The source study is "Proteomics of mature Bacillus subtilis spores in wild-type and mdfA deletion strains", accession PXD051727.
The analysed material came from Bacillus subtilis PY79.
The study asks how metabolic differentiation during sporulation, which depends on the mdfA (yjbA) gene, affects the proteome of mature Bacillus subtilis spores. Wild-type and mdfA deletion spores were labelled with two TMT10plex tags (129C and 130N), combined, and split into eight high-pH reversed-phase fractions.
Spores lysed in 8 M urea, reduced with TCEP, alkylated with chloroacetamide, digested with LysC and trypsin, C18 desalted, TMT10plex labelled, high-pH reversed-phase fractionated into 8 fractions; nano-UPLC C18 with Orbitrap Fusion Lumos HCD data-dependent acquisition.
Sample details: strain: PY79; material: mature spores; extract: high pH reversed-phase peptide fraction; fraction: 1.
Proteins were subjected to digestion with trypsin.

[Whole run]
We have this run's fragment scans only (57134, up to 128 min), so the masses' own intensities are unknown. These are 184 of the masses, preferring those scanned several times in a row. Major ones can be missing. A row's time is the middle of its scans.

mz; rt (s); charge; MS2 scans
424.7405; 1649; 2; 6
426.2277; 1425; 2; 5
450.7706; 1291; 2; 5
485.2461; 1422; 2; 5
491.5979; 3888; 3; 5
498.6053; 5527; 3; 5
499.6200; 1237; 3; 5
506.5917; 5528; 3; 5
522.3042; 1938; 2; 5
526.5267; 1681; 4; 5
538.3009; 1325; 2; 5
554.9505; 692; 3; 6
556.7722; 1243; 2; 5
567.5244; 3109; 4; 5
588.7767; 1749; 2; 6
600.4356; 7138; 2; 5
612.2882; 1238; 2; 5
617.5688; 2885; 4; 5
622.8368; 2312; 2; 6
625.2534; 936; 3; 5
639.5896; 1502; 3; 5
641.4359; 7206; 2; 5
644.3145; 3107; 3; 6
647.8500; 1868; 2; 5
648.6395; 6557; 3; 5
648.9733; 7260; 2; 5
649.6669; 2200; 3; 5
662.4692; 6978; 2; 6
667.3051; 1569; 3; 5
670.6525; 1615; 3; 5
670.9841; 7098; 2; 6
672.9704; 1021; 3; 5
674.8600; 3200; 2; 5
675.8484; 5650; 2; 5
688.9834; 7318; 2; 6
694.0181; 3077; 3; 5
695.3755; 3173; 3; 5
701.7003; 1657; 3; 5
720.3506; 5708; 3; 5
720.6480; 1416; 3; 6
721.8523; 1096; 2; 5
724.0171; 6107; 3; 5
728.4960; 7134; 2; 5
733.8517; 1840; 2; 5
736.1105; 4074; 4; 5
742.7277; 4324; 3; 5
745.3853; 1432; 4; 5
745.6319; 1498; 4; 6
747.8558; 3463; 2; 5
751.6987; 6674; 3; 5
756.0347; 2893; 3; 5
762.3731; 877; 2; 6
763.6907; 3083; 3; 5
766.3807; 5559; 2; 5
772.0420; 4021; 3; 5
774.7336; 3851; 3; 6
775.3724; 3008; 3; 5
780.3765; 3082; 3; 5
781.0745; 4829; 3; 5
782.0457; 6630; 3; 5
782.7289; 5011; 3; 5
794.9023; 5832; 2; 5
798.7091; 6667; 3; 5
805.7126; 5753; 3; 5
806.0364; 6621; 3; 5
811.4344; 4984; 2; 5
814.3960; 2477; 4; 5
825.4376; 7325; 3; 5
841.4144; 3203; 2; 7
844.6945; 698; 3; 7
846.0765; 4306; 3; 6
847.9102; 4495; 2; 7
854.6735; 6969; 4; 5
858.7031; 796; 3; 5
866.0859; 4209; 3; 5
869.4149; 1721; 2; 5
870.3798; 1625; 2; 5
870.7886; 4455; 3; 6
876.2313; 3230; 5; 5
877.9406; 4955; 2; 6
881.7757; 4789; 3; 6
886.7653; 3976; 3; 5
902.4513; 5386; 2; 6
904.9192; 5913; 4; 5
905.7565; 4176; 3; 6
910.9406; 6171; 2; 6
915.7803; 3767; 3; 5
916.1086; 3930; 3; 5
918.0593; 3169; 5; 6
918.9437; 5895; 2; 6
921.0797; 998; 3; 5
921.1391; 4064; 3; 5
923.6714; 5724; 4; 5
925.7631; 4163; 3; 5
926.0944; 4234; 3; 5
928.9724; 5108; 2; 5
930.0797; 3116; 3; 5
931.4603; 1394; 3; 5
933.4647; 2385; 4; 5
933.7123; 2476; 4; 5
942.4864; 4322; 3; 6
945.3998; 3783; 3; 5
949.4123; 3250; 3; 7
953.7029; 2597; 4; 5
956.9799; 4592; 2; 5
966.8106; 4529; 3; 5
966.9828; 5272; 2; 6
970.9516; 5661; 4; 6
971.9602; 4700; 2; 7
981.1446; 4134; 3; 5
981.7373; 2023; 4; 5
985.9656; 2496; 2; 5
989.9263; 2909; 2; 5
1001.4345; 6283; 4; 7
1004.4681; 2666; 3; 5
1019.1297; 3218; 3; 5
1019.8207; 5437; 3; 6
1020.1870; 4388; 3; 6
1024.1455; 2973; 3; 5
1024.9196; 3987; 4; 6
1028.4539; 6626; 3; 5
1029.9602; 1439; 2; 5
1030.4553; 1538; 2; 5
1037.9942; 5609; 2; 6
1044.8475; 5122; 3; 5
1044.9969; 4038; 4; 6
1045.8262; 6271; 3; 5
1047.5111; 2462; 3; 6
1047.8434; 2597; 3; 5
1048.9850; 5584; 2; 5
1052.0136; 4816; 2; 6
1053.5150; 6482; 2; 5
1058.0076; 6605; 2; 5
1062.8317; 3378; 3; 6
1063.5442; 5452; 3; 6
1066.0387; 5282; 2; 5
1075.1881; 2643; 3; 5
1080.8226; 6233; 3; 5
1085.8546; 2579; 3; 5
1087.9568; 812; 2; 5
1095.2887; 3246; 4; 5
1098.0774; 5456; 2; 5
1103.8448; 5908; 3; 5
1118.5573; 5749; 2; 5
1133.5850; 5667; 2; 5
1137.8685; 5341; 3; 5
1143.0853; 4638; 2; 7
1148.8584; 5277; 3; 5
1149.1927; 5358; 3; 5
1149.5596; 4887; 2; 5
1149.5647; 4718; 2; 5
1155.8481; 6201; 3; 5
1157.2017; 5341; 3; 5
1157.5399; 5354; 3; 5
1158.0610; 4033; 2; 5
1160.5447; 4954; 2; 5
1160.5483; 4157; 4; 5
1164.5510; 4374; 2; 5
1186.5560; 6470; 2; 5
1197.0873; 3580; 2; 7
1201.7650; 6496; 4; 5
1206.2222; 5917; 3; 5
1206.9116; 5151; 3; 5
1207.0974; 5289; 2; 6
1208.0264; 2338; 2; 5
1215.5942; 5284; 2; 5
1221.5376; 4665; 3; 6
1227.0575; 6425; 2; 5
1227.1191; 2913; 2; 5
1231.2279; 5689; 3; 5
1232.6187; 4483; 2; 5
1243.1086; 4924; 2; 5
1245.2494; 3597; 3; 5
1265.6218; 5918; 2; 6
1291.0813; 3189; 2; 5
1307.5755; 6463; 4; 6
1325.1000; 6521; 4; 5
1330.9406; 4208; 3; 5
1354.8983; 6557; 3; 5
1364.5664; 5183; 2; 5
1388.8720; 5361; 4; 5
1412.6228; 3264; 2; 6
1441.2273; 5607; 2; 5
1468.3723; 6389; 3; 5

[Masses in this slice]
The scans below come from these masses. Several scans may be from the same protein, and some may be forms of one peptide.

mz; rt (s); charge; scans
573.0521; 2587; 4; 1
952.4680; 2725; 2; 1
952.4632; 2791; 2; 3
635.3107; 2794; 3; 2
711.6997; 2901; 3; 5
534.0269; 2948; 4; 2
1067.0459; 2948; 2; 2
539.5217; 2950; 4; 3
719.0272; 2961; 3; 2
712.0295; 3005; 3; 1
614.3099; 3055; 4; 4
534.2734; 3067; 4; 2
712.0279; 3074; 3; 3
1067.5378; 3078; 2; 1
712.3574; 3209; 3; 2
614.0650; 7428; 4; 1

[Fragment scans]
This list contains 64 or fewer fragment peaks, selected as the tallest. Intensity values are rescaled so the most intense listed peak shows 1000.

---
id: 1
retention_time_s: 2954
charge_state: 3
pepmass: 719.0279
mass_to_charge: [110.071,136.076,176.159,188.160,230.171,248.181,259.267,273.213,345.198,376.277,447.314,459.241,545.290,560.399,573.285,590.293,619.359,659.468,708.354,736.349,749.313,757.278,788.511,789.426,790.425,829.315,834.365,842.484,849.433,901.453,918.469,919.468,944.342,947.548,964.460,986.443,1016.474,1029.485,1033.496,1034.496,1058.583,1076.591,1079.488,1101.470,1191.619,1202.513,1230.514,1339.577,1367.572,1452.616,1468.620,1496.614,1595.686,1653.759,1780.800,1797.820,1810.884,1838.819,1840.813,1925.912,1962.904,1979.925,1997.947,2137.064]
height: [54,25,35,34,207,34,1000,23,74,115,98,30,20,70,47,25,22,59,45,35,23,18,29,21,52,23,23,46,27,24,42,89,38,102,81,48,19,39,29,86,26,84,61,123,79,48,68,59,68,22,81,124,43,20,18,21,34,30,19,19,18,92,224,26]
Shortlist:
* [TMT6plex]-DNNYLDDEHEVIAK[TMT6plex] with a sodium ion in place of a proton (+21.982 Da) (unlocalised), fairly high, 90%
Protein: Spore coat protein E (cotE, P14016)
Peak labels:
  110.071 Imm-H
  136.076 Imm-Y
  230.171 intact tag
  345.198 b1
  376.277 y1
  447.314 y2
  459.241 b2
  545.290 a3
  560.399 y3
  573.285 b3
  659.468 y4
  708.354 a4
  736.349 b4
  788.511 y5
  849.433 b5
  964.460 b6
  1058.583 y7-H2O
  1076.591 y7
  1079.488 b7
  1191.619 y8
  1202.513 a8
  1230.514 b8
  1339.577 a9
  1367.572 b9
  1468.620 a10
  1496.614 b10
  1595.686 b11
  1810.884 y13

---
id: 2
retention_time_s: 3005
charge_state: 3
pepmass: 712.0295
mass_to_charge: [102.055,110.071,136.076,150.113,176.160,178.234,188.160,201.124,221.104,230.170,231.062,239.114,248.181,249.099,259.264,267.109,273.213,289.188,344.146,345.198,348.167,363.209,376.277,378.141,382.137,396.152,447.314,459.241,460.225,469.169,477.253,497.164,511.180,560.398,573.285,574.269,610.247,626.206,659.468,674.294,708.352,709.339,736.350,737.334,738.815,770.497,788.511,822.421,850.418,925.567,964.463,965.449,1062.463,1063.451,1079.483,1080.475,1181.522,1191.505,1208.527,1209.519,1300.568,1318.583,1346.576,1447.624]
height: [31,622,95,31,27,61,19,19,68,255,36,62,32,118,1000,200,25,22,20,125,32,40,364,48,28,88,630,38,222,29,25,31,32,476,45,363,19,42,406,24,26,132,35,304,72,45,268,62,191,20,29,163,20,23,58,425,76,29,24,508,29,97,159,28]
Compared with scan 1, this peptide measures about 21.00 Da lighter. Shared peaks include scan 1's b1, y1, y2, y3, y4 and y5. Shifted by that mass: scan 1's b8 to 1209.519, b9 to 1346.576.
Shortlist:
* [TMT6plex]-DN[Deamidated]NYLDDEHEVIAK[TMT6plex], medium, 70%
* [TMT6plex]-DNN[Deamidated]YLDDEHEVIAK[TMT6plex], very low, 25%
Localization is not certain.
Protein: Spore coat protein E (cotE, P14016)
Peak labels, taking the likeliest candidate:
  102.055 Imm-E
  110.071 Imm-H
  136.076 Imm-Y
  230.170 intact tag
  231.062 int DD
  239.114 int EH-CO
  249.099 int EH-H2O
  267.109 int EH
  344.146 int LDD
  345.198 b1
  376.277 y1
  378.141 int EHE-H2O
  382.137 int DEH
  396.152 int EHE
  447.314 y2
  460.225 b2
  497.164 int DDEH
  511.180 int DEHE
  560.398 y3
  574.269 b3
  659.468 y4
  709.339 a4
  737.334 b4
  770.497 y5-H2O
  788.511 y5
  822.421 a5
  850.418 b5
  925.567 y6
  965.449 b6
  1062.463 b7-H2O
  1063.451 b7-NH3
  1080.475 b7
  1181.522 a8
  1191.505 b8-H2O
  1209.519 b8
  1318.583 a9
  1346.576 b9

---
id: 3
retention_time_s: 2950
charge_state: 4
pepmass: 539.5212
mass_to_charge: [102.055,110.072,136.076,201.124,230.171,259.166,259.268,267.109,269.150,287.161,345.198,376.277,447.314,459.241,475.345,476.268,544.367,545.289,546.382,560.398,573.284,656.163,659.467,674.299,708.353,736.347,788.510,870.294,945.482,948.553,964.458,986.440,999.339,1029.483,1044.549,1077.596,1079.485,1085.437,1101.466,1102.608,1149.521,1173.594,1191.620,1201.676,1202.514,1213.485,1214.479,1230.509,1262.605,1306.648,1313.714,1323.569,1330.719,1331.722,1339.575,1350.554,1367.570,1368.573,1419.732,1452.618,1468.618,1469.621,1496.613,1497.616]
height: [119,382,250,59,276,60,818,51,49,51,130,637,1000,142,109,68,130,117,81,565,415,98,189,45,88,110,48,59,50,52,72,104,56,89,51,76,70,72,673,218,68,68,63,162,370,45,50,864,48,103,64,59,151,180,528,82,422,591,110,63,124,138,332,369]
Same neutral mass as scan 1, at another charge and at about the same time. A modification may sit on another residue here, which would move the fragments between the two sites. Shared peaks include that scan's b9, b10, y1, y2, y3, y4, y5 and y8.
Shortlist:
* [TMT6plex]-DNNYLDDEHEVIAK[TMT6plex] plus a sodium ion in place of a proton (+21.982 Da), site not determined, fairly high, 90%
Protein: Spore coat protein E (cotE, P14016)
Peak labels:
  102.055 Imm-E
  110.072 Imm-H
  136.076 Imm-Y
  230.171 intact tag
  267.109 int EH
  345.198 b1
  376.277 y1
  447.314 y2
  459.241 b2
  545.289 a3
  560.398 y3
  573.284 b3
  659.467 y4
  708.353 a4
  736.347 b4
  788.510 y5
  964.458 b6
  1101.466 b7
  1191.620 y8
  1202.514 a8
  1213.485 b8-NH3
  1214.479 b8-NH3 isotope
  1230.509 b8
  1306.648 y9
  1339.575 a9
  1350.554 b9-NH3
  1367.570 b9
  1368.573 b9 isotope
  1419.732 y10
  1468.618 a10
  1469.621 a10 isotope
  1496.613 b10
  1497.616 b10 isotope

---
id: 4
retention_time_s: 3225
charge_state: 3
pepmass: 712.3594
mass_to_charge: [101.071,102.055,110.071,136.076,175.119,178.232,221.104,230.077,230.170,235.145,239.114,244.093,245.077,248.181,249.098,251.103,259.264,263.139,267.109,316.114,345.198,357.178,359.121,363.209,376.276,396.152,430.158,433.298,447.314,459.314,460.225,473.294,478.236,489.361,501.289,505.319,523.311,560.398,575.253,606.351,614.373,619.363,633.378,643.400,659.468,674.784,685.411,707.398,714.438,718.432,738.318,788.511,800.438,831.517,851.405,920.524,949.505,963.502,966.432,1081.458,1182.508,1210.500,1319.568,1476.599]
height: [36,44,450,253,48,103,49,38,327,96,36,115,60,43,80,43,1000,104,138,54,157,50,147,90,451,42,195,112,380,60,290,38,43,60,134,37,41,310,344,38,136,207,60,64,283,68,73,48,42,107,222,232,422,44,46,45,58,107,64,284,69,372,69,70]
Relative to scan 3, the neutral mass is about 20.00 Da lighter. Recurring here: scan 3's b1, y1, y2, y3, y4 and y5. Moved by the same mass: that scan's b7 to 1081.458, b8 to 1210.500, b10 to 1476.599.
Shortlist:
* [TMT6plex]-DN[Deamidated]N[Deamidated]YLDDEHEVIAK[TMT6plex], high, 99%
Protein: Spore coat protein E (cotE, P14016)
Peak labels:
  102.055 Imm-E
  110.071 Imm-H
  136.076 Imm-Y
  230.170 intact tag
  239.114 int EH-CO
  245.077 int DE
  249.098 int EH-H2O
  267.109 int EH
  345.198 b1
  376.276 y1
  396.152 int EHE
  447.314 y2
  460.225 b2
  560.398 y3
  575.253 b3
  659.468 y4
  738.318 b4
  788.511 y5
  851.405 b5
  966.432 b6
  1081.458 b7
  1182.508 a8
  1210.500 b8
  1476.599 b10

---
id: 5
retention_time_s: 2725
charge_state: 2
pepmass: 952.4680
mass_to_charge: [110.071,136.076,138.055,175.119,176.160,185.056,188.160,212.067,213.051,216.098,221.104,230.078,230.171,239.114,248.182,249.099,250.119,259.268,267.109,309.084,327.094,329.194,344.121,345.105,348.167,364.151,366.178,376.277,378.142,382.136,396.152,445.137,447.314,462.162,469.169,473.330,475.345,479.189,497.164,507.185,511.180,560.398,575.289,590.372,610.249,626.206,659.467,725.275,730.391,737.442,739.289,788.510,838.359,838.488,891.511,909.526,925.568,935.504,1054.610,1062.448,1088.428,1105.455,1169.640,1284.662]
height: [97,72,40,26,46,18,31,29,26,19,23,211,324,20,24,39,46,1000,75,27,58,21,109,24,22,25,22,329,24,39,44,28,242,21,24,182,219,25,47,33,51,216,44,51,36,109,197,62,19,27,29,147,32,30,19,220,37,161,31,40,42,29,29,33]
Against scan 4, the neutral mass is about 231.13 Da lighter. The peaks in common include that scan's y1, y2, y3, y4 and y5. Moved by the same mass: that scan's b3 to 344.121, b4 to 507.185.
Shortlist:
* DNNYLDDEHEVIAK[TMT6plex], high, 99%
Protein: Spore coat protein E (cotE, P14016)
Peak labels:
  110.071 Imm-H
  136.076 Imm-Y
  212.067 b2-H2O
  213.051 b2-NH3
  230.078 b2
  230.171 intact tag
  327.094 b3-NH3
  344.121 b3
  348.167 int HEV-H2O
  366.178 int HEV
  376.277 y1
  378.142 int EHE-H2O
  382.136 int DEH
  396.152 int EHE
  447.314 y2
  479.189 a4
  497.164 int DDEH
  507.185 b4
  511.180 int DEHE
  560.398 y3
  659.467 y4
  788.510 y5
  925.568 y6
  1054.610 y7
  1169.640 y8
  1284.662 y9

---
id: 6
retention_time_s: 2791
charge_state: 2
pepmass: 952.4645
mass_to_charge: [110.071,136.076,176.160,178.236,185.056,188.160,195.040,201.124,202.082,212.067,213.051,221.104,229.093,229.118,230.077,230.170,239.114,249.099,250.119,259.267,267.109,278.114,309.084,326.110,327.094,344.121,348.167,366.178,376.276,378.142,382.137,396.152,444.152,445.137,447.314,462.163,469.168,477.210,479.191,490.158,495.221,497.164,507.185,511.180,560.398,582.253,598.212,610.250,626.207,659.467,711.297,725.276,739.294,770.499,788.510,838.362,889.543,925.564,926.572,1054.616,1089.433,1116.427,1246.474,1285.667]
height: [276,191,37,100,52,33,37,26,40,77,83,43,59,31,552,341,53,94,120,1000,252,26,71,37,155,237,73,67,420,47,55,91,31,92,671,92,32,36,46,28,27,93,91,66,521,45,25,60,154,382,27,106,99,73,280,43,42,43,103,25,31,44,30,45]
Same precursor as scan 5. The peaks in common include that scan's b4, y1, y2, y3, y4, y5, y6 and y7.
Shortlist:
* DNNYLDDEHEVIAK[TMT6plex], high, 99%
Protein: Spore coat protein E (cotE, P14016)
Peak labels:
  110.071 Imm-H
  136.076 Imm-Y
  201.124 int LD-CO
  202.082 a2
  212.067 b2-H2O
  213.051 b2-NH3
  229.093 int NN
  229.118 int LD
  230.077 b2
  230.170 intact tag
  239.114 int EH-CO
  249.099 int EH-H2O
  250.119 int NY-CO
  267.109 int EH
  278.114 int NY
  326.110 b3-H2O
  327.094 b3-NH3
  344.121 b3
  348.167 int HEV-H2O
  366.178 int HEV
  376.276 y1
  378.142 int EHE-H2O
  382.137 int DEH
  396.152 int EHE
  447.314 y2
  479.191 a4
  490.158 b4-NH3
  495.221 int EHEV
  497.164 int DDEH
  507.185 b4
  511.180 int DEHE
  560.398 y3
  659.467 y4
  770.499 y5-H2O
  788.510 y5
  925.564 y6
  1054.616 y7
  1116.427 b9

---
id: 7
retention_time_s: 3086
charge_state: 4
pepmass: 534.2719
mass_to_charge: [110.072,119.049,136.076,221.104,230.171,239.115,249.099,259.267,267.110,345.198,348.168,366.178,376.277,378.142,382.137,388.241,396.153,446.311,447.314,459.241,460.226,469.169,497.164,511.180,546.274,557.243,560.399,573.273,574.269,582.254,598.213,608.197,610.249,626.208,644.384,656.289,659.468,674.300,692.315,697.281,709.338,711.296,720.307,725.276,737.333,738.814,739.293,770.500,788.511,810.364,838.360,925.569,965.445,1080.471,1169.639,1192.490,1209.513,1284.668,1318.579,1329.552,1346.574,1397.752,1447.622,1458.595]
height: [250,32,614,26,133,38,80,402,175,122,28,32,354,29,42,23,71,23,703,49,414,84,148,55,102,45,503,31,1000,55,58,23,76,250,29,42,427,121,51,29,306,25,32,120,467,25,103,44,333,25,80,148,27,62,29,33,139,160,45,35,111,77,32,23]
Relative to scan 4, this peptide measures about 1.00 Da lighter. The peaks in common include scan 4's b1, b2, y1, y2, y3, y4 and y5. Moved by the same mass: that scan's b3 to 574.269, b4 to 737.333, b6 to 965.445, b7 to 1080.471, b8 to 1209.513.
Shortlist:
* [TMT6plex]-DN[Deamidated]NYLDDEHEVIAK[TMT6plex], medium, 75%
* [TMT6plex]-DNN[Deamidated]YLDDEHEVIAK[TMT6plex], very low, 25%
Localization is not certain.
Protein: Spore coat protein E (cotE, P14016)
Peak labels, taking the likeliest candidate:
  110.072 Imm-H
  136.076 Imm-Y
  230.171 intact tag
  239.115 int EH-CO
  249.099 int EH-H2O
  267.110 int EH
  345.198 b1
  348.168 int HEV-H2O
  366.178 int HEV
  376.277 y1
  378.142 int EHE-H2O
  382.137 int DEH
  396.153 int EHE
  447.314 y2
  460.226 b2
  497.164 int DDEH
  511.180 int DEHE
  546.274 a3
  557.243 b3-NH3
  560.399 y3
  574.269 b3
  659.468 y4
  709.338 a4
  720.307 b4-NH3
  737.333 b4
  770.500 y5-H2O
  788.511 y5
  925.569 y6
  965.445 b6
  1080.471 b7
  1169.639 y8
  1192.490 b8-NH3
  1209.513 b8
  1284.668 y9
  1318.579 a9
  1329.552 b9-NH3
  1346.574 b9
  1397.752 y10
  1458.595 b10-NH3

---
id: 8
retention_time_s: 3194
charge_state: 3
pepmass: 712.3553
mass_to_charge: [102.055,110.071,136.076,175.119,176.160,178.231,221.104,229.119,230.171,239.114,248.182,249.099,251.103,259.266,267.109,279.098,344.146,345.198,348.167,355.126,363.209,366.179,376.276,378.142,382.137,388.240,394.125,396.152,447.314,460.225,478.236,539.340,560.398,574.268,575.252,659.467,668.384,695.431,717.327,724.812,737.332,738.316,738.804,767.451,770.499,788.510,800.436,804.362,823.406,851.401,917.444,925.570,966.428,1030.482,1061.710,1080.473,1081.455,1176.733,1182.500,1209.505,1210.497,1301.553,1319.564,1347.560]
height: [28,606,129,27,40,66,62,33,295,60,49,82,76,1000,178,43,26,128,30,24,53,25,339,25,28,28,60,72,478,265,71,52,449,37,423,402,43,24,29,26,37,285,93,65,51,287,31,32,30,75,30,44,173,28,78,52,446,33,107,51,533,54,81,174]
Same precursor as scan 4. Recurring here: scan 4's b6, b7, b8, y1, y2, y3, y4 and y5.
Shortlist:
* [TMT6plex]-DN[Deamidated]N[Deamidated]YLDDEHEVIAK[TMT6plex], high, 99%
Protein: Spore coat protein E (cotE, P14016)
Peak labels:
  102.055 Imm-E
  110.071 Imm-H
  136.076 Imm-Y
  229.119 int LD
  230.171 intact tag
  239.114 int EH-CO
  249.099 int EH-H2O
  251.103 int N[Deamidated]Y-CO
  267.109 int EH
  279.098 int N[Deamidated]Y
  344.146 int LDD
  345.198 b1
  348.167 int HEV-H2O
  366.179 int HEV
  376.276 y1
  378.142 int EHE-H2O
  382.137 int DEH
  394.125 int N[Deamidated]N[Deamidated]Y
  396.152 int EHE
  447.314 y2
  460.225 b2
  560.398 y3
  575.252 b3
  659.467 y4
  738.316 b4
  738.804 b10++
  770.499 y5-H2O
  788.510 y5
  823.406 a5
  851.401 b5
  925.570 y6
  966.428 b6
  1081.455 b7
  1182.500 a8
  1210.497 b8
  1319.564 a9
  1347.560 b9

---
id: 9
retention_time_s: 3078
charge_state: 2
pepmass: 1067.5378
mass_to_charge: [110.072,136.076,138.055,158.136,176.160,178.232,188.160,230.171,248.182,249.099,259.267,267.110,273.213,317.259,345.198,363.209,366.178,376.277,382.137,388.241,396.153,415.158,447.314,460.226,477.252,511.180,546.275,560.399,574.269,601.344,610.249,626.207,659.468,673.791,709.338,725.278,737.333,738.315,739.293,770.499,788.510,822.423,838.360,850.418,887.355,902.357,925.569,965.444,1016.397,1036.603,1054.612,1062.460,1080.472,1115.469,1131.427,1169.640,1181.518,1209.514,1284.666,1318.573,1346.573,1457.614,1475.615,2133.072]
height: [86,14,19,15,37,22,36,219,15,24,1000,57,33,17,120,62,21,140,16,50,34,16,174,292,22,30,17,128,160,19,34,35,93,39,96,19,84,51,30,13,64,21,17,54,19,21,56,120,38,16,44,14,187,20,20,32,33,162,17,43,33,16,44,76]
Compared with scan 8, the neutral mass is about 0.98 Da lighter. Recurring here: that scan's b1, b2, y1, y2, y3, y4, y5 and y6. Moved by the same mass: scan 8's b3 to 574.269, b4 to 737.333, b5 to 850.418, b6 to 965.444, b7 to 1080.472.
Shortlist:
* [TMT6plex]-DN[Deamidated]NYLDDEHEVIAK[TMT6plex], high, 98%
Protein: Spore coat protein E (cotE, P14016)
Peak labels:
  110.072 Imm-H
  136.076 Imm-Y
  230.171 intact tag
  249.099 int EH-H2O
  267.110 int EH
  345.198 b1
  366.178 int HEV
  376.277 y1
  382.137 int DEH
  396.153 int EHE
  447.314 y2
  460.226 b2
  511.180 int DEHE
  546.275 a3
  560.399 y3
  574.269 b3
  659.468 y4
  673.791 b9++
  709.338 a4
  737.333 b4
  738.315 b10++
  770.499 y5-H2O
  788.510 y5
  822.423 a5
  850.418 b5
  925.569 y6
  965.444 b6
  1036.603 y7-H2O
  1054.612 y7
  1062.460 b7-H2O
  1080.472 b7
  1169.640 y8
  1181.518 a8
  1209.514 b8
  1284.666 y9
  1318.573 a9
  1346.573 b9
  1457.614 b10-H2O
  1475.615 b10

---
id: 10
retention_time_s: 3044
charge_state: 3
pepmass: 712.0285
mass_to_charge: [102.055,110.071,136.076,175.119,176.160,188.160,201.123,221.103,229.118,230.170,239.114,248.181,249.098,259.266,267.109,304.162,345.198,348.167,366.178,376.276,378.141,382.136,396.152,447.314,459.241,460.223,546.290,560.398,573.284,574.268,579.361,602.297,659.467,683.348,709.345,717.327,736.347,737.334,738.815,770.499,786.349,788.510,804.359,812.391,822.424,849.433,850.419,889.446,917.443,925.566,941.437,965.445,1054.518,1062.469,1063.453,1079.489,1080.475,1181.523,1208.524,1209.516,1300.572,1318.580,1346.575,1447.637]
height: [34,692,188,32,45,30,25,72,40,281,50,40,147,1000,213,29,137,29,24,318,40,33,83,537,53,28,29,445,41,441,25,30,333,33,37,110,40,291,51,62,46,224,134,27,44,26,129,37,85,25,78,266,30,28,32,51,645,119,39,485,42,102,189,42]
Same neutral mass as scan 9, at another charge. A modification may sit on another residue here, which would move the fragments between the two sites. Recurring here: that scan's b8, b9, y1, y2, y3, y4, y5 and y6.
Shortlist:
* [TMT6plex]-DNN[Deamidated]YLDDEHEVIAK[TMT6plex], fairly high, 85%
* [TMT6plex]-DN[Deamidated]NYLDDEHEVIAK[TMT6plex], very low, 15%
Localization is not certain.
Protein: Spore coat protein E (cotE, P14016)
Peak labels, taking the likeliest candidate:
  102.055 Imm-E
  110.071 Imm-H
  136.076 Imm-Y
  201.123 int LD-CO
  229.118 int LD
  230.170 intact tag
  239.114 int EH-CO
  249.098 int EH-H2O
  267.109 int EH
  345.198 b1
  348.167 int HEV-H2O
  366.178 int HEV
  376.276 y1
  378.141 int EHE-H2O
  382.136 int DEH
  396.152 int EHE
  447.314 y2
  459.241 b2
  560.398 y3
  574.268 b3
  659.467 y4
  737.334 b4
  770.499 y5-H2O
  788.510 y5
  822.424 a5
  850.419 b5
  925.566 y6
  965.445 b6
  1062.469 b7-H2O
  1063.453 b7-NH3
  1080.475 b7
  1181.523 a8
  1209.516 b8
  1318.580 a9
  1346.575 b9

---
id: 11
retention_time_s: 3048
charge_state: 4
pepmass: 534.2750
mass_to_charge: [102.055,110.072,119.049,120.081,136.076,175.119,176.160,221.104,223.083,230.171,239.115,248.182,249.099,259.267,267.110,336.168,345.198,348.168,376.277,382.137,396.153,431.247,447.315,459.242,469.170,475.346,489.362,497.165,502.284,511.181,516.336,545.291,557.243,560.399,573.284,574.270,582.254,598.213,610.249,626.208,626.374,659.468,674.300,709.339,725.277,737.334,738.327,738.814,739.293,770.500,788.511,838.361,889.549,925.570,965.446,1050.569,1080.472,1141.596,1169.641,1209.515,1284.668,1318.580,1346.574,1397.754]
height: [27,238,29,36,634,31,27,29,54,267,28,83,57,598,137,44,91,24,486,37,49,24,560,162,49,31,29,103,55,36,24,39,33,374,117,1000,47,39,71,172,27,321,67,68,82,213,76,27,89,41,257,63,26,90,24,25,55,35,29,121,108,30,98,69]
Same neutral mass as scan 10, in a different charge state and at about the same time. Recurring here: that scan's b8, b9, y1, y2, y3, y4, y5 and y6.
Shortlist:
* [TMT6plex]-DNN[Deamidated]YLDDEHEVIAK[TMT6plex], high, 98%
Protein: Spore coat protein E (cotE, P14016)
Peak labels:
  102.055 Imm-E
  110.072 Imm-H
  136.076 Imm-Y
  230.171 intact tag
  239.115 int EH-CO
  249.099 int EH-H2O
  267.110 int EH
  345.198 b1
  376.277 y1
  382.137 int DEH
  396.153 int EHE
  431.247 a2
  447.315 y2
  459.242 b2
  497.165 int DDEH
  511.181 int DEHE
  557.243 b3-NH3
  560.399 y3
  574.270 b3
  659.468 y4
  709.339 a4
  737.334 b4
  770.500 y5-H2O
  788.511 y5
  925.570 y6
  965.446 b6
  1080.472 b7
  1169.641 y8
  1209.515 b8
  1284.668 y9
  1318.580 a9
  1346.574 b9
  1397.754 y10

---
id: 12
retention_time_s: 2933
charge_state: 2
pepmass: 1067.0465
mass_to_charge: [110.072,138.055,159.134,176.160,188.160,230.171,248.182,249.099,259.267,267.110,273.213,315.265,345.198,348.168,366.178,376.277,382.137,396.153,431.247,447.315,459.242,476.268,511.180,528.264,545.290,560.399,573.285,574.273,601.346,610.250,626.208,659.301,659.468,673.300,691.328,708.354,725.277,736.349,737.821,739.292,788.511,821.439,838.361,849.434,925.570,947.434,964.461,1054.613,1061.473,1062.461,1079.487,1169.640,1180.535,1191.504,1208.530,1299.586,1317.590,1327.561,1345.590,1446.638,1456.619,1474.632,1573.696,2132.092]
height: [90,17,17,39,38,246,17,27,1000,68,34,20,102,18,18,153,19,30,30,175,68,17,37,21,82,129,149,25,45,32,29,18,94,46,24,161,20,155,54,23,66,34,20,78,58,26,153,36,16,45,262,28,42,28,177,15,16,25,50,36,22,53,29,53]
Against scan 5, this peptide measures about 229.16 Da heavier. Shared peaks include that scan's y1, y2, y3, y4, y5, y6, y7 and y8. Shifted by that mass: scan 5's b2 to 459.242, b3 to 573.285, b4 to 736.349.
Shortlist:
* [TMT6plex]-DNNYLDDEHEVIAK[TMT6plex], high, 99%
Protein: Spore coat protein E (cotE, P14016)
Peak labels:
  110.072 Imm-H
  230.171 intact tag
  249.099 int EH-H2O
  267.110 int EH
  345.198 b1
  348.168 int HEV-H2O
  366.178 int HEV
  376.277 y1
  382.137 int DEH
  396.153 int EHE
  431.247 a2
  447.315 y2
  459.242 b2
  511.180 int DEHE
  545.290 a3
  560.399 y3
  573.285 b3
  659.468 y4
  673.300 b9++
  708.354 a4
  736.349 b4
  737.821 b10++
  788.511 y5
  821.439 a5
  849.434 b5
  925.570 y6
  947.434 b6-NH3
  964.461 b6
  1054.613 y7
  1061.473 b7-H2O
  1062.461 b7-NH3
  1079.487 b7
  1169.640 y8
  1180.535 a8
  1191.504 b8-NH3
  1208.530 b8
  1317.590 a9
  1345.590 b9
  1446.638 a10
  1456.619 b10-H2O
  1474.632 b10
  1573.696 b11

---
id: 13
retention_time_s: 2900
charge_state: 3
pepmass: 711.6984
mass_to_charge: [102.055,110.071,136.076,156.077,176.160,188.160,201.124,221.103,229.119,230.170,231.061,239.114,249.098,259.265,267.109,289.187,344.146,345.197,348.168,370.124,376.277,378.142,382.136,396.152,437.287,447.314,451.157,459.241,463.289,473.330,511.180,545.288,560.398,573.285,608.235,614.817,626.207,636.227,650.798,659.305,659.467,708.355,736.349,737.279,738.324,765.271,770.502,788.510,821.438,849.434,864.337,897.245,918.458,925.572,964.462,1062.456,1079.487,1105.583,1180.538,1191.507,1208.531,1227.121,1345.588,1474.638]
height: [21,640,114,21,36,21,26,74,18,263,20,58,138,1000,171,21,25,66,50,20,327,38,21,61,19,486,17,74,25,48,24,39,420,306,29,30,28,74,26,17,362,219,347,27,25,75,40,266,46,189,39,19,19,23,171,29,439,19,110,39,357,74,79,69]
The same neutral mass as scan 12, in a different charge state. The peaks in common include scan 12's b9, b10, y1, y2, y3, y4, y5 and y6.
Shortlist:
* [TMT6plex]-DNNYLDDEHEVIAK[TMT6plex], high, 99%
Protein: Spore coat protein E (cotE, P14016)
Peak labels:
  102.055 Imm-E
  110.071 Imm-H
  136.076 Imm-Y
  201.124 int LD-CO
  229.119 int LD
  230.170 intact tag
  231.061 int DD
  239.114 int EH-CO
  249.098 int EH-H2O
  267.109 int EH
  344.146 int LDD
  345.197 b1
  376.277 y1
  378.142 int EHE-H2O
  382.136 int DEH
  396.152 int EHE
  447.314 y2
  459.241 b2
  463.289 y6++
  511.180 int DEHE
  545.288 a3
  560.398 y3
  573.285 b3
  659.467 y4
  708.355 a4
  736.349 b4
  770.502 y5-H2O
  788.510 y5
  821.438 a5
  849.434 b5
  925.572 y6
  964.462 b6
  1062.456 b7-NH3
  1079.487 b7
  1180.538 a8
  1191.507 b8-NH3
  1208.531 b8
  1345.588 b9
  1474.638 b10

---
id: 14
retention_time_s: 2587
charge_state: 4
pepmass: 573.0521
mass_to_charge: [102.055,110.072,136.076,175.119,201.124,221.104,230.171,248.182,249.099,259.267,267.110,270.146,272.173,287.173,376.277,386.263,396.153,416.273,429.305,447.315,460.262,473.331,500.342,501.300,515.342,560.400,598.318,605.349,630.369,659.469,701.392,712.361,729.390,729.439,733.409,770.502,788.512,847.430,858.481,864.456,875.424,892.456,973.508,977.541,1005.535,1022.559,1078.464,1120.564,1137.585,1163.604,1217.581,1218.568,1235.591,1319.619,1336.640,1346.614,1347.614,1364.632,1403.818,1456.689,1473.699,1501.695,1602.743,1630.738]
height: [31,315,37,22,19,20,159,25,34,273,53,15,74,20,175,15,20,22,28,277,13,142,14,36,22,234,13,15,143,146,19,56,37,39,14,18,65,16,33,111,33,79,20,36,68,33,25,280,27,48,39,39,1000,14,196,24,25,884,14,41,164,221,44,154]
Relative to scan 12, the neutral mass is about 156.10 Da heavier. The peaks in common include that scan's y1, y2, y3, y4 and y5. Moved by the same mass: that scan's b1 to 501.300 (b2 here), b3 to 729.390 (b4 here), b4 to 892.456 (b5 here), b5 to 1005.535 (b6 here), b6 to 1120.564 (b7 here).
Shortlist:
* [TMT6plex]-RDNNYLDDEHEVIAK[TMT6plex], high, 99%
Protein: Spore coat protein E (cotE, P14016)
Peak labels:
  102.055 Imm-E
  110.072 Imm-H
  136.076 Imm-Y
  230.171 intact tag
  249.099 int EH-H2O
  267.110 int EH
  376.277 y1
  396.153 int EHE
  429.305 y2-H2O
  447.315 y2
  501.300 b2
  560.400 y3
  598.318 b3-NH3
  659.469 y4
  701.392 a4
  712.361 b4-NH3
  729.390 b4
  770.502 y5-H2O
  788.512 y5
  864.456 a5
  875.424 b5-NH3
  892.456 b5
  977.541 a6
  1005.535 b6
  1120.564 b7
  1217.581 b8-H2O
  1218.568 b8-NH3
  1235.591 b8
  1336.640 a9
  1346.614 b9-H2O
  1347.614 b9-NH3
  1364.632 b9
  1473.699 a10
  1501.695 b10
  1602.743 a11
  1630.738 b11

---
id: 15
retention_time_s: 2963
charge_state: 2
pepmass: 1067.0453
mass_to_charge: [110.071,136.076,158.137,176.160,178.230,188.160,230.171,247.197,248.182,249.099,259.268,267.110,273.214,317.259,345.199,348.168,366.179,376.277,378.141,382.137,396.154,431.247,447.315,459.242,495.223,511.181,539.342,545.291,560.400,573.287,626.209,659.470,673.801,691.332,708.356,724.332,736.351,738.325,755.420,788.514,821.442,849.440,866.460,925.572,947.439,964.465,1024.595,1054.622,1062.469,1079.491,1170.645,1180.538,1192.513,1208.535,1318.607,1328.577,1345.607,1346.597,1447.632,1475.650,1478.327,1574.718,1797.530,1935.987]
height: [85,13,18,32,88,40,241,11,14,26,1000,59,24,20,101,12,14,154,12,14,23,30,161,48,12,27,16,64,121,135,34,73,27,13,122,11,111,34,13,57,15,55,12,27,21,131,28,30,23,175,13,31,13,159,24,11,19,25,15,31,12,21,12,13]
Same precursor as scan 12. Recurring here: scan 12's b8, y1, y2, y3, y4, y5, y6 and y7.
Shortlist:
* [TMT6plex]-DNNYLDDEHEVIAK[TMT6plex], high, 99%
Protein: Spore coat protein E (cotE, P14016)
Peak labels:
  110.071 Imm-H
  136.076 Imm-Y
  230.171 intact tag
  249.099 int EH-H2O
  267.110 int EH
  345.199 b1
  348.168 int HEV-H2O
  366.179 int HEV
  376.277 y1
  378.141 int EHE-H2O
  382.137 int DEH
  396.154 int EHE
  431.247 a2
  447.315 y2
  459.242 b2
  495.223 int EHEV
  511.181 int DEHE
  545.291 a3
  560.400 y3
  573.287 b3
  659.470 y4
  708.356 a4
  736.351 b4
  788.514 y5
  821.442 a5
  849.440 b5
  925.572 y6
  947.439 b6-NH3
  964.465 b6
  1054.622 y7
  1062.469 b7-NH3
  1079.491 b7
  1180.538 a8
  1208.535 b8
  1328.577 b9-NH3

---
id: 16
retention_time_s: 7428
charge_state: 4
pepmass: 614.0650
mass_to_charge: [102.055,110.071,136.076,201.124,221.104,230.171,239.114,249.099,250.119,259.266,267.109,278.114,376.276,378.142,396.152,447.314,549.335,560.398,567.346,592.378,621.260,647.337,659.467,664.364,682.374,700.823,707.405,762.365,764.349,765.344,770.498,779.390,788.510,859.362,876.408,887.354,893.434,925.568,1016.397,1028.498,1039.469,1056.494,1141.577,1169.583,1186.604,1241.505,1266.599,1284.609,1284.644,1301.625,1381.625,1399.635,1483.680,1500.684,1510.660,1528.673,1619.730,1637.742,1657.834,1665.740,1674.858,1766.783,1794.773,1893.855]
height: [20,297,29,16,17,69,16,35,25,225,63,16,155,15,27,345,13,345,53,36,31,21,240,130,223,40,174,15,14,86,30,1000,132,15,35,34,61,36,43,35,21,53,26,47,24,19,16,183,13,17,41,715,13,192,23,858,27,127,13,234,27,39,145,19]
Compared with scan 4, the neutral mass is about 318.17 Da heavier. Shared peaks include that scan's y1, y2, y3, y4 and y5. Shifted by that mass: that scan's b3 to 893.434 (b5 here), b4 to 1056.494 (b6 here), b5 to 1169.583 (b7 here), b6 to 1284.609 (b8 here), b7 to 1399.635 (b9 here).
Shortlist:
* [TMT6plex]-YRDN[Deamidated]NYLDDEHEVIAK[TMT6plex], high, 98%
Protein: Spore coat protein E (cotE, P14016)
Peak labels:
  102.055 Imm-E
  110.071 Imm-H
  136.076 Imm-Y
  230.171 intact tag
  239.114 int EH-CO
  249.099 int EH-H2O
  250.119 int NY-CO
  267.109 int EH
  278.114 int NY
  376.276 y1
  378.142 int EHE-H2O
  396.152 int EHE
  447.314 y2
  549.335 b2
  560.398 y3
  647.337 b3-NH3
  659.467 y4
  664.364 b3
  762.365 b4-NH3
  770.498 y5-H2O
  779.390 b4
  788.510 y5
  876.408 b5-NH3
  893.434 b5
  925.568 y6
  1028.498 a6
  1056.494 b6
  1169.583 b7
  1266.599 b8-H2O
  1284.609 b8
  1381.625 b9-H2O
  1399.635 b9
  1500.684 a10
  1510.660 b10-H2O
  1528.673 b10
  1637.742 a11
  1657.834 y12-NH3
  1665.740 b11
  1674.858 y12
  1766.783 a12
  1794.773 b12
  1893.855 b13

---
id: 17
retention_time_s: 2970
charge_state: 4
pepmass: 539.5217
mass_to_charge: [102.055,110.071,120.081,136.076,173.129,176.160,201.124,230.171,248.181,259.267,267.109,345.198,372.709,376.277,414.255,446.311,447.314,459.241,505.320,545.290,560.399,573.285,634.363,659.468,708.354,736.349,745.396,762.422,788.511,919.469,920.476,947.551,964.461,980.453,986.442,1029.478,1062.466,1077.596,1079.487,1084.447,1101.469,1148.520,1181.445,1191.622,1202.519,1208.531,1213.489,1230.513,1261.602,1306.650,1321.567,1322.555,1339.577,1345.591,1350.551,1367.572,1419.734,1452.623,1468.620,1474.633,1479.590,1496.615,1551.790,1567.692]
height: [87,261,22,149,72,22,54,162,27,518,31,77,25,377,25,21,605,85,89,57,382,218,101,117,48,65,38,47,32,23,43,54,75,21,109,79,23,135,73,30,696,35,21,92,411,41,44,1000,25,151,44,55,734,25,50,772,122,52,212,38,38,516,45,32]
Same precursor as scan 3 and at about the same time. The peaks in common include that scan's y1, y2, y3, y4, y5, y8, y9 and y10.
Shortlist:
* [TMT6plex]-DNNYLDDEHEVIAK[TMT6plex] plus a sodium ion in place of a proton (+21.982 Da), site not determined, fairly high, 90%
Protein: Spore coat protein E (cotE, P14016)
Peak labels:
  102.055 Imm-E
  110.071 Imm-H
  136.076 Imm-Y
  230.171 intact tag
  267.109 int EH
  345.198 b1
  376.277 y1
  447.314 y2
  459.241 b2
  545.290 a3
  560.399 y3
  573.285 b3
  659.468 y4
  708.354 a4
  736.349 b4
  788.511 y5
  964.461 b6
  1084.447 b7-NH3
  1101.469 b7
  1191.622 y8
  1202.519 a8
  1213.489 b8-NH3
  1230.513 b8
  1306.650 y9
  1339.577 a9
  1350.551 b9-NH3
  1367.572 b9
  1419.734 y10
  1468.620 a10
  1479.590 b10-NH3
  1496.615 b10

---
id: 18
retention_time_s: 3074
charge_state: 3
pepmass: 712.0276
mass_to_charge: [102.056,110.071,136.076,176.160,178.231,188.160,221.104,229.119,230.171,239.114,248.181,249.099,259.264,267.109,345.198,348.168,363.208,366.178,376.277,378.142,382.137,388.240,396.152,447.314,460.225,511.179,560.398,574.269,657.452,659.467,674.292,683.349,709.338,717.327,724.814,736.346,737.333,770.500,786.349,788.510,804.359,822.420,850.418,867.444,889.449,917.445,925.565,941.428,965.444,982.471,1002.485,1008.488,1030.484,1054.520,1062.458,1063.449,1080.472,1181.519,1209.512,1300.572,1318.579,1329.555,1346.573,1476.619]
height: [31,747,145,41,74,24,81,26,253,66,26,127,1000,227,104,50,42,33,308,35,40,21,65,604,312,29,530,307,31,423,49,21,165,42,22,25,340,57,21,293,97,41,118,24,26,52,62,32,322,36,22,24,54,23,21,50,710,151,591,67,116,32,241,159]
The same neutral mass as scan 9, at another charge and at about the same time. Shared peaks include that scan's b8, b9, y1, y2, y3, y4, y5 and y6.
Shortlist:
* [TMT6plex]-DN[Deamidated]NYLDDEHEVIAK[TMT6plex], high, 98%
Protein: Spore coat protein E (cotE, P14016)
Peak labels:
  102.056 Imm-E
  110.071 Imm-H
  136.076 Imm-Y
  229.119 int LD
  230.171 intact tag
  239.114 int EH-CO
  249.099 int EH-H2O
  267.109 int EH
  345.198 b1
  348.168 int HEV-H2O
  366.178 int HEV
  376.277 y1
  378.142 int EHE-H2O
  382.137 int DEH
  396.152 int EHE
  447.314 y2
  460.225 b2
  511.179 int DEHE
  560.398 y3
  574.269 b3
  659.467 y4
  709.338 a4
  737.333 b4
  770.500 y5-H2O
  788.510 y5
  822.420 a5
  850.418 b5
  925.565 y6
  965.444 b6
  1062.458 b7-H2O
  1063.449 b7-NH3
  1080.472 b7
  1181.519 a8
  1209.512 b8
  1318.579 a9
  1329.555 b9-NH3
  1346.573 b9

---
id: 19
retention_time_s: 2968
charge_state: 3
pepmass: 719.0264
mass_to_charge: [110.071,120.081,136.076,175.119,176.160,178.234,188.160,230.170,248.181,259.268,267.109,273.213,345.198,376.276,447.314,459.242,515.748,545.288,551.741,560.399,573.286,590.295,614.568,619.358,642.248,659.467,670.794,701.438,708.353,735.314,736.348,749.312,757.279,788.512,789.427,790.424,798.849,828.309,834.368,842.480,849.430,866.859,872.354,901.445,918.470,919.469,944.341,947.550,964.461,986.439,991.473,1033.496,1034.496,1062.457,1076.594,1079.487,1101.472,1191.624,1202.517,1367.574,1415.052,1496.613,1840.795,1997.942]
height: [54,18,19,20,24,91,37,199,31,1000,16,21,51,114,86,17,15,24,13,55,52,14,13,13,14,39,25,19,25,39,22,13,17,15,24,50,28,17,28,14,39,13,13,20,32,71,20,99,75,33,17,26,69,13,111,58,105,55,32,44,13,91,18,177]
The same neutral mass as scan 17, in a different charge state and at about the same time. A modification may sit on another residue here, which would move the fragments between the two sites. The peaks in common include that scan's b9, b10, y1, y2, y3, y4, y5 and y8.
Shortlist:
* [TMT6plex]-DNNYLDDEHEVIAK[TMT6plex] + a sodium ion in place of a proton (+21.982 Da) (site open), fairly high, 90%
Protein: Spore coat protein E (cotE, P14016)
Peak labels:
  110.071 Imm-H
  136.076 Imm-Y
  230.170 intact tag
  345.198 b1
  376.276 y1
  447.314 y2
  459.242 b2
  545.288 a3
  560.399 y3
  573.286 b3
  659.467 y4
  708.353 a4
  736.348 b4
  788.512 y5
  849.430 b5
  964.461 b6
  1062.457 b7-NH3
  1076.594 y7
  1079.487 b7
  1191.624 y8
  1367.574 b9
  1496.613 b10

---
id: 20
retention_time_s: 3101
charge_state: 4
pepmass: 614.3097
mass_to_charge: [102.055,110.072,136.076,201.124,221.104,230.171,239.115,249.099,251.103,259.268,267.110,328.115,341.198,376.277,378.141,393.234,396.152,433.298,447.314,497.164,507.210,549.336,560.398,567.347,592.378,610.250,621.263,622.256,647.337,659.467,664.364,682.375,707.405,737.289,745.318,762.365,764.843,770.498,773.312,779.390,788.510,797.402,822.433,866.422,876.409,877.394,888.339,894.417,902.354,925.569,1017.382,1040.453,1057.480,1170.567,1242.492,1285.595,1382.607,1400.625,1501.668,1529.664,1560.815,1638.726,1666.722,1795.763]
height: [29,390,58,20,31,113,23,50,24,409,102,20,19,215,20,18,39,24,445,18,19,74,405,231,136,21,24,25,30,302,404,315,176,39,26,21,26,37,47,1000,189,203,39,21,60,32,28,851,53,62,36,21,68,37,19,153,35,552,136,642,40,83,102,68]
Relative to scan 16, this peptide measures about 0.98 Da heavier. Recurring here: that scan's b3, b4, y1, y2, y3, y4, y5 and y6. Shifted by that mass: scan 16's b5 to 894.417, b6 to 1057.480, b7 to 1170.567, b8 to 1285.595, b9 to 1400.625.
Shortlist:
* [TMT6plex]-YRDN[Deamidated]N[Deamidated]YLDDEHEVIAK[TMT6plex], high, 99%
Protein: Spore coat protein E (cotE, P14016)
Peak labels:
  102.055 Imm-E
  110.072 Imm-H
  136.076 Imm-Y
  230.171 intact tag
  239.115 int EH-CO
  249.099 int EH-H2O
  267.110 int EH
  376.277 y1
  378.141 int EHE-H2O
  393.234 b1
  396.152 int EHE
  447.314 y2
  497.164 int DDEH
  507.210 int N[Deamidated]N[Deamidated]YL
  549.336 b2
  560.398 y3
  647.337 b3-NH3
  659.467 y4
  664.364 b3
  762.365 b4-NH3
  770.498 y5-H2O
  779.390 b4
  788.510 y5
  866.422 a5
  876.409 b5-H2O
  877.394 b5-NH3
  894.417 b5
  925.569 y6
  1040.453 b6-NH3
  1057.480 b6
  1170.567 b7
  1285.595 b8
  1382.607 b9-H2O
  1400.625 b9
  1501.668 a10
  1529.664 b10
  1560.815 y11
  1638.726 a11
  1666.722 b11
  1795.763 b12

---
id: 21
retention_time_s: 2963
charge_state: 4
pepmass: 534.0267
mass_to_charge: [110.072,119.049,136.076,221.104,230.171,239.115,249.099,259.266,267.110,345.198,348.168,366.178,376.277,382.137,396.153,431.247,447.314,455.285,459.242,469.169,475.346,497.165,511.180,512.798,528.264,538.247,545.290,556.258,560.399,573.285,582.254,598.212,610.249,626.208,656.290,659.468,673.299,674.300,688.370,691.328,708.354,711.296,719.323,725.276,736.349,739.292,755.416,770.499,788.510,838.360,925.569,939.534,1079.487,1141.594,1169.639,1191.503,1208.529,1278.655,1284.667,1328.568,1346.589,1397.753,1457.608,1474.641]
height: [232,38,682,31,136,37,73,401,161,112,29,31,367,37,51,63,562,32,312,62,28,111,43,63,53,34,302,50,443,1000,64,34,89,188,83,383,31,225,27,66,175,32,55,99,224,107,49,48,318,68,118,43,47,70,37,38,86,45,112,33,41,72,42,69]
Same neutral mass as scan 12, in a different charge state and at about the same time. Shared peaks include scan 12's b10, y1, y2, y3, y4, y5, y6 and y8.
Shortlist:
* [TMT6plex]-DNNYLDDEHEVIAK[TMT6plex], high, 99%
Protein: Spore coat protein E (cotE, P14016)
Peak labels:
  110.072 Imm-H
  136.076 Imm-Y
  230.171 intact tag
  239.115 int EH-CO
  249.099 int EH-H2O
  267.110 int EH
  345.198 b1
  348.168 int HEV-H2O
  366.178 int HEV
  376.277 y1
  382.137 int DEH
  396.153 int EHE
  431.247 a2
  447.314 y2
  459.242 b2
  497.165 int DDEH
  511.180 int DEHE
  545.290 a3
  556.258 b3-NH3
  560.399 y3
  573.285 b3
  659.468 y4
  673.299 b9++
  708.354 a4
  719.323 b4-NH3
  736.349 b4
  770.499 y5-H2O
  788.510 y5
  925.569 y6
  1079.487 b7
  1169.639 y8
  1191.503 b8-NH3
  1208.529 b8
  1284.667 y9
  1328.568 b9-NH3
  1397.753 y10
  1457.608 b10-NH3
  1474.641 b10

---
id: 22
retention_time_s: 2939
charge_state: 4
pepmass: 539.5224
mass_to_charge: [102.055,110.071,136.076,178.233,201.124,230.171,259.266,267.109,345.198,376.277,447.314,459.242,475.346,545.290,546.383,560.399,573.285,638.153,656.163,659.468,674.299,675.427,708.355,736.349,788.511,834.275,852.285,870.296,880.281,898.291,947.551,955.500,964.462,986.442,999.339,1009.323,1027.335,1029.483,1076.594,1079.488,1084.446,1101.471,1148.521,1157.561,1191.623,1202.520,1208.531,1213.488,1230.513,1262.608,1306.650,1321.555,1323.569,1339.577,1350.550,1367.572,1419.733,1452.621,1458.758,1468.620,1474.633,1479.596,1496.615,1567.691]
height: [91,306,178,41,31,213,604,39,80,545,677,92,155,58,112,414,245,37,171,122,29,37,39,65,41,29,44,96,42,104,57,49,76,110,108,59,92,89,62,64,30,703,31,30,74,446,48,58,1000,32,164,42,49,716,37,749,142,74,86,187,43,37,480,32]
Same neutral mass as scan 1, at another charge and at about the same time. Shared peaks include scan 1's b10, y1, y2, y3, y4, y5, y7 and y8.
Shortlist:
* [TMT6plex]-DNNYLDDEHEVIAK[TMT6plex] and a sodium ion in place of a proton (+21.982 Da), position not fixed by the fragments, fairly high, 90%
Protein: Spore coat protein E (cotE, P14016)
Peak labels:
  102.055 Imm-E
  110.071 Imm-H
  136.076 Imm-Y
  230.171 intact tag
  267.109 int HE
  345.198 b1
  376.277 y1
  447.314 y2
  459.242 b2
  545.290 a3
  560.399 y3
  573.285 b3
  659.468 y4
  708.355 a4
  736.349 b4
  788.511 y5
  964.462 b6
  1076.594 y7
  1079.488 b7
  1191.623 y8
  1202.520 a8
  1213.488 b8-NH3
  1230.513 b8
  1306.650 y9
  1339.577 a9
  1350.550 b9-NH3
  1367.572 b9
  1419.733 y10
  1468.620 a10
  1479.596 b10-NH3
  1496.615 b10

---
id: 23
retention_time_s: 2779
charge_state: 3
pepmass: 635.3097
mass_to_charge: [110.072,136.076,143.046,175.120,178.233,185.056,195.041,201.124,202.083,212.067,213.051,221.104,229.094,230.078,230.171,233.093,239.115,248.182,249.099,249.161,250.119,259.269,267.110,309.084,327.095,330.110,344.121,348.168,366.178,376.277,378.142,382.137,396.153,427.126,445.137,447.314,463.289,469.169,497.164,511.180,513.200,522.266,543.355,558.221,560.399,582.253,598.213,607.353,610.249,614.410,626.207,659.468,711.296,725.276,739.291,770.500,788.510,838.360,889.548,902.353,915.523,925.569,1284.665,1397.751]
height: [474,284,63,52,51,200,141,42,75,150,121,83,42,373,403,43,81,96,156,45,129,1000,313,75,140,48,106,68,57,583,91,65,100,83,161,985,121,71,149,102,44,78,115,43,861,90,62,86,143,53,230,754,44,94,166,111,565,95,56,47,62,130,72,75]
Same neutral mass as scan 6, in a different charge state and at about the same time. The peaks in common include that scan's b2, b3, y1, y2, y3, y4, y5 and y6.
Shortlist:
* DNNYLDDEHEVIAK[TMT6plex], high, 99%
Protein: Spore coat protein E (cotE, P14016)
Peak labels:
  110.072 Imm-H
  136.076 Imm-Y
  202.083 a2
  212.067 b2-H2O
  213.051 b2-NH3
  229.094 int NN
  230.078 b2
  230.171 intact tag
  239.115 int EH-CO
  249.099 int EH-H2O
  267.110 int EH
  327.095 b3-NH3
  344.121 b3
  348.168 int HEV-H2O
  366.178 int HEV
  376.277 y1
  378.142 int EHE-H2O
  382.137 int DEH
  396.153 int EHE
  447.314 y2
  463.289 y6++
  497.164 int DDEH
  511.180 int DEHE
  560.399 y3
  659.468 y4
  770.500 y5-H2O
  788.510 y5
  925.569 y6
  1284.665 y9
  1397.751 y10

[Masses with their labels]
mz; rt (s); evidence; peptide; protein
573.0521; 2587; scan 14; [TMT6plex]-RDNNYLDDEHEVIAK[TMT6plex]; cotE
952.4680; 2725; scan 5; DNNYLDDEHEVIAK[TMT6plex]; cotE
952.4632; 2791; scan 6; DNNYLDDEHEVIAK[TMT6plex]; cotE
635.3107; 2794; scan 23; DNNYLDDEHEVIAK[TMT6plex]; cotE
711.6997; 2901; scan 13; [TMT6plex]-DNNYLDDEHEVIAK[TMT6plex]; cotE
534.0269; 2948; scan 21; [TMT6plex]-DNNYLDDEHEVIAK[TMT6plex]; cotE
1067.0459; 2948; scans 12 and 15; [TMT6plex]-DNNYLDDEHEVIAK[TMT6plex]; cotE
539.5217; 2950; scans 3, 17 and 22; [TMT6plex]-DNNYLDDEHEVIAK[TMT6plex], carrying a sodium ion in place of a proton (+21.982 Da) at an undetermined site; cotE
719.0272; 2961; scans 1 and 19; [TMT6plex]-DNNYLDDEHEVIAK[TMT6plex] plus a sodium ion in place of a proton (+21.982 Da), site not determined; cotE
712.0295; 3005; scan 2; [TMT6plex]-DN[Deamidated]NYLDDEHEVIAK[TMT6plex] (site uncertain); cotE
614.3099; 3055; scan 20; [TMT6plex]-YRDN[Deamidated]N[Deamidated]YLDDEHEVIAK[TMT6plex]; cotE
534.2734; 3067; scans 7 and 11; [TMT6plex]-DNN[Deamidated]YLDDEHEVIAK[TMT6plex]; cotE
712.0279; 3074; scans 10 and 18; [TMT6plex]-DN[Deamidated]NYLDDEHEVIAK[TMT6plex]; cotE
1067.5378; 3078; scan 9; [TMT6plex]-DN[Deamidated]NYLDDEHEVIAK[TMT6plex]; cotE
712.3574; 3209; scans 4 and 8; [TMT6plex]-DN[Deamidated]N[Deamidated]YLDDEHEVIAK[TMT6plex]; cotE
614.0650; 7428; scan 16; [TMT6plex]-YRDN[Deamidated]NYLDDEHEVIAK[TMT6plex]; cotE

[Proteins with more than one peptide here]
- Scans 1, 2, 3, 4, 5, 6, 7, 8, 9, 10, 11, 12, 13, 14, 15, 16, 17, 18, 19, 20, 21, 22 and 23: 3 peptides of Spore coat protein E (cotE, P14016). These scans cover residues 91-106 of its 181 residues.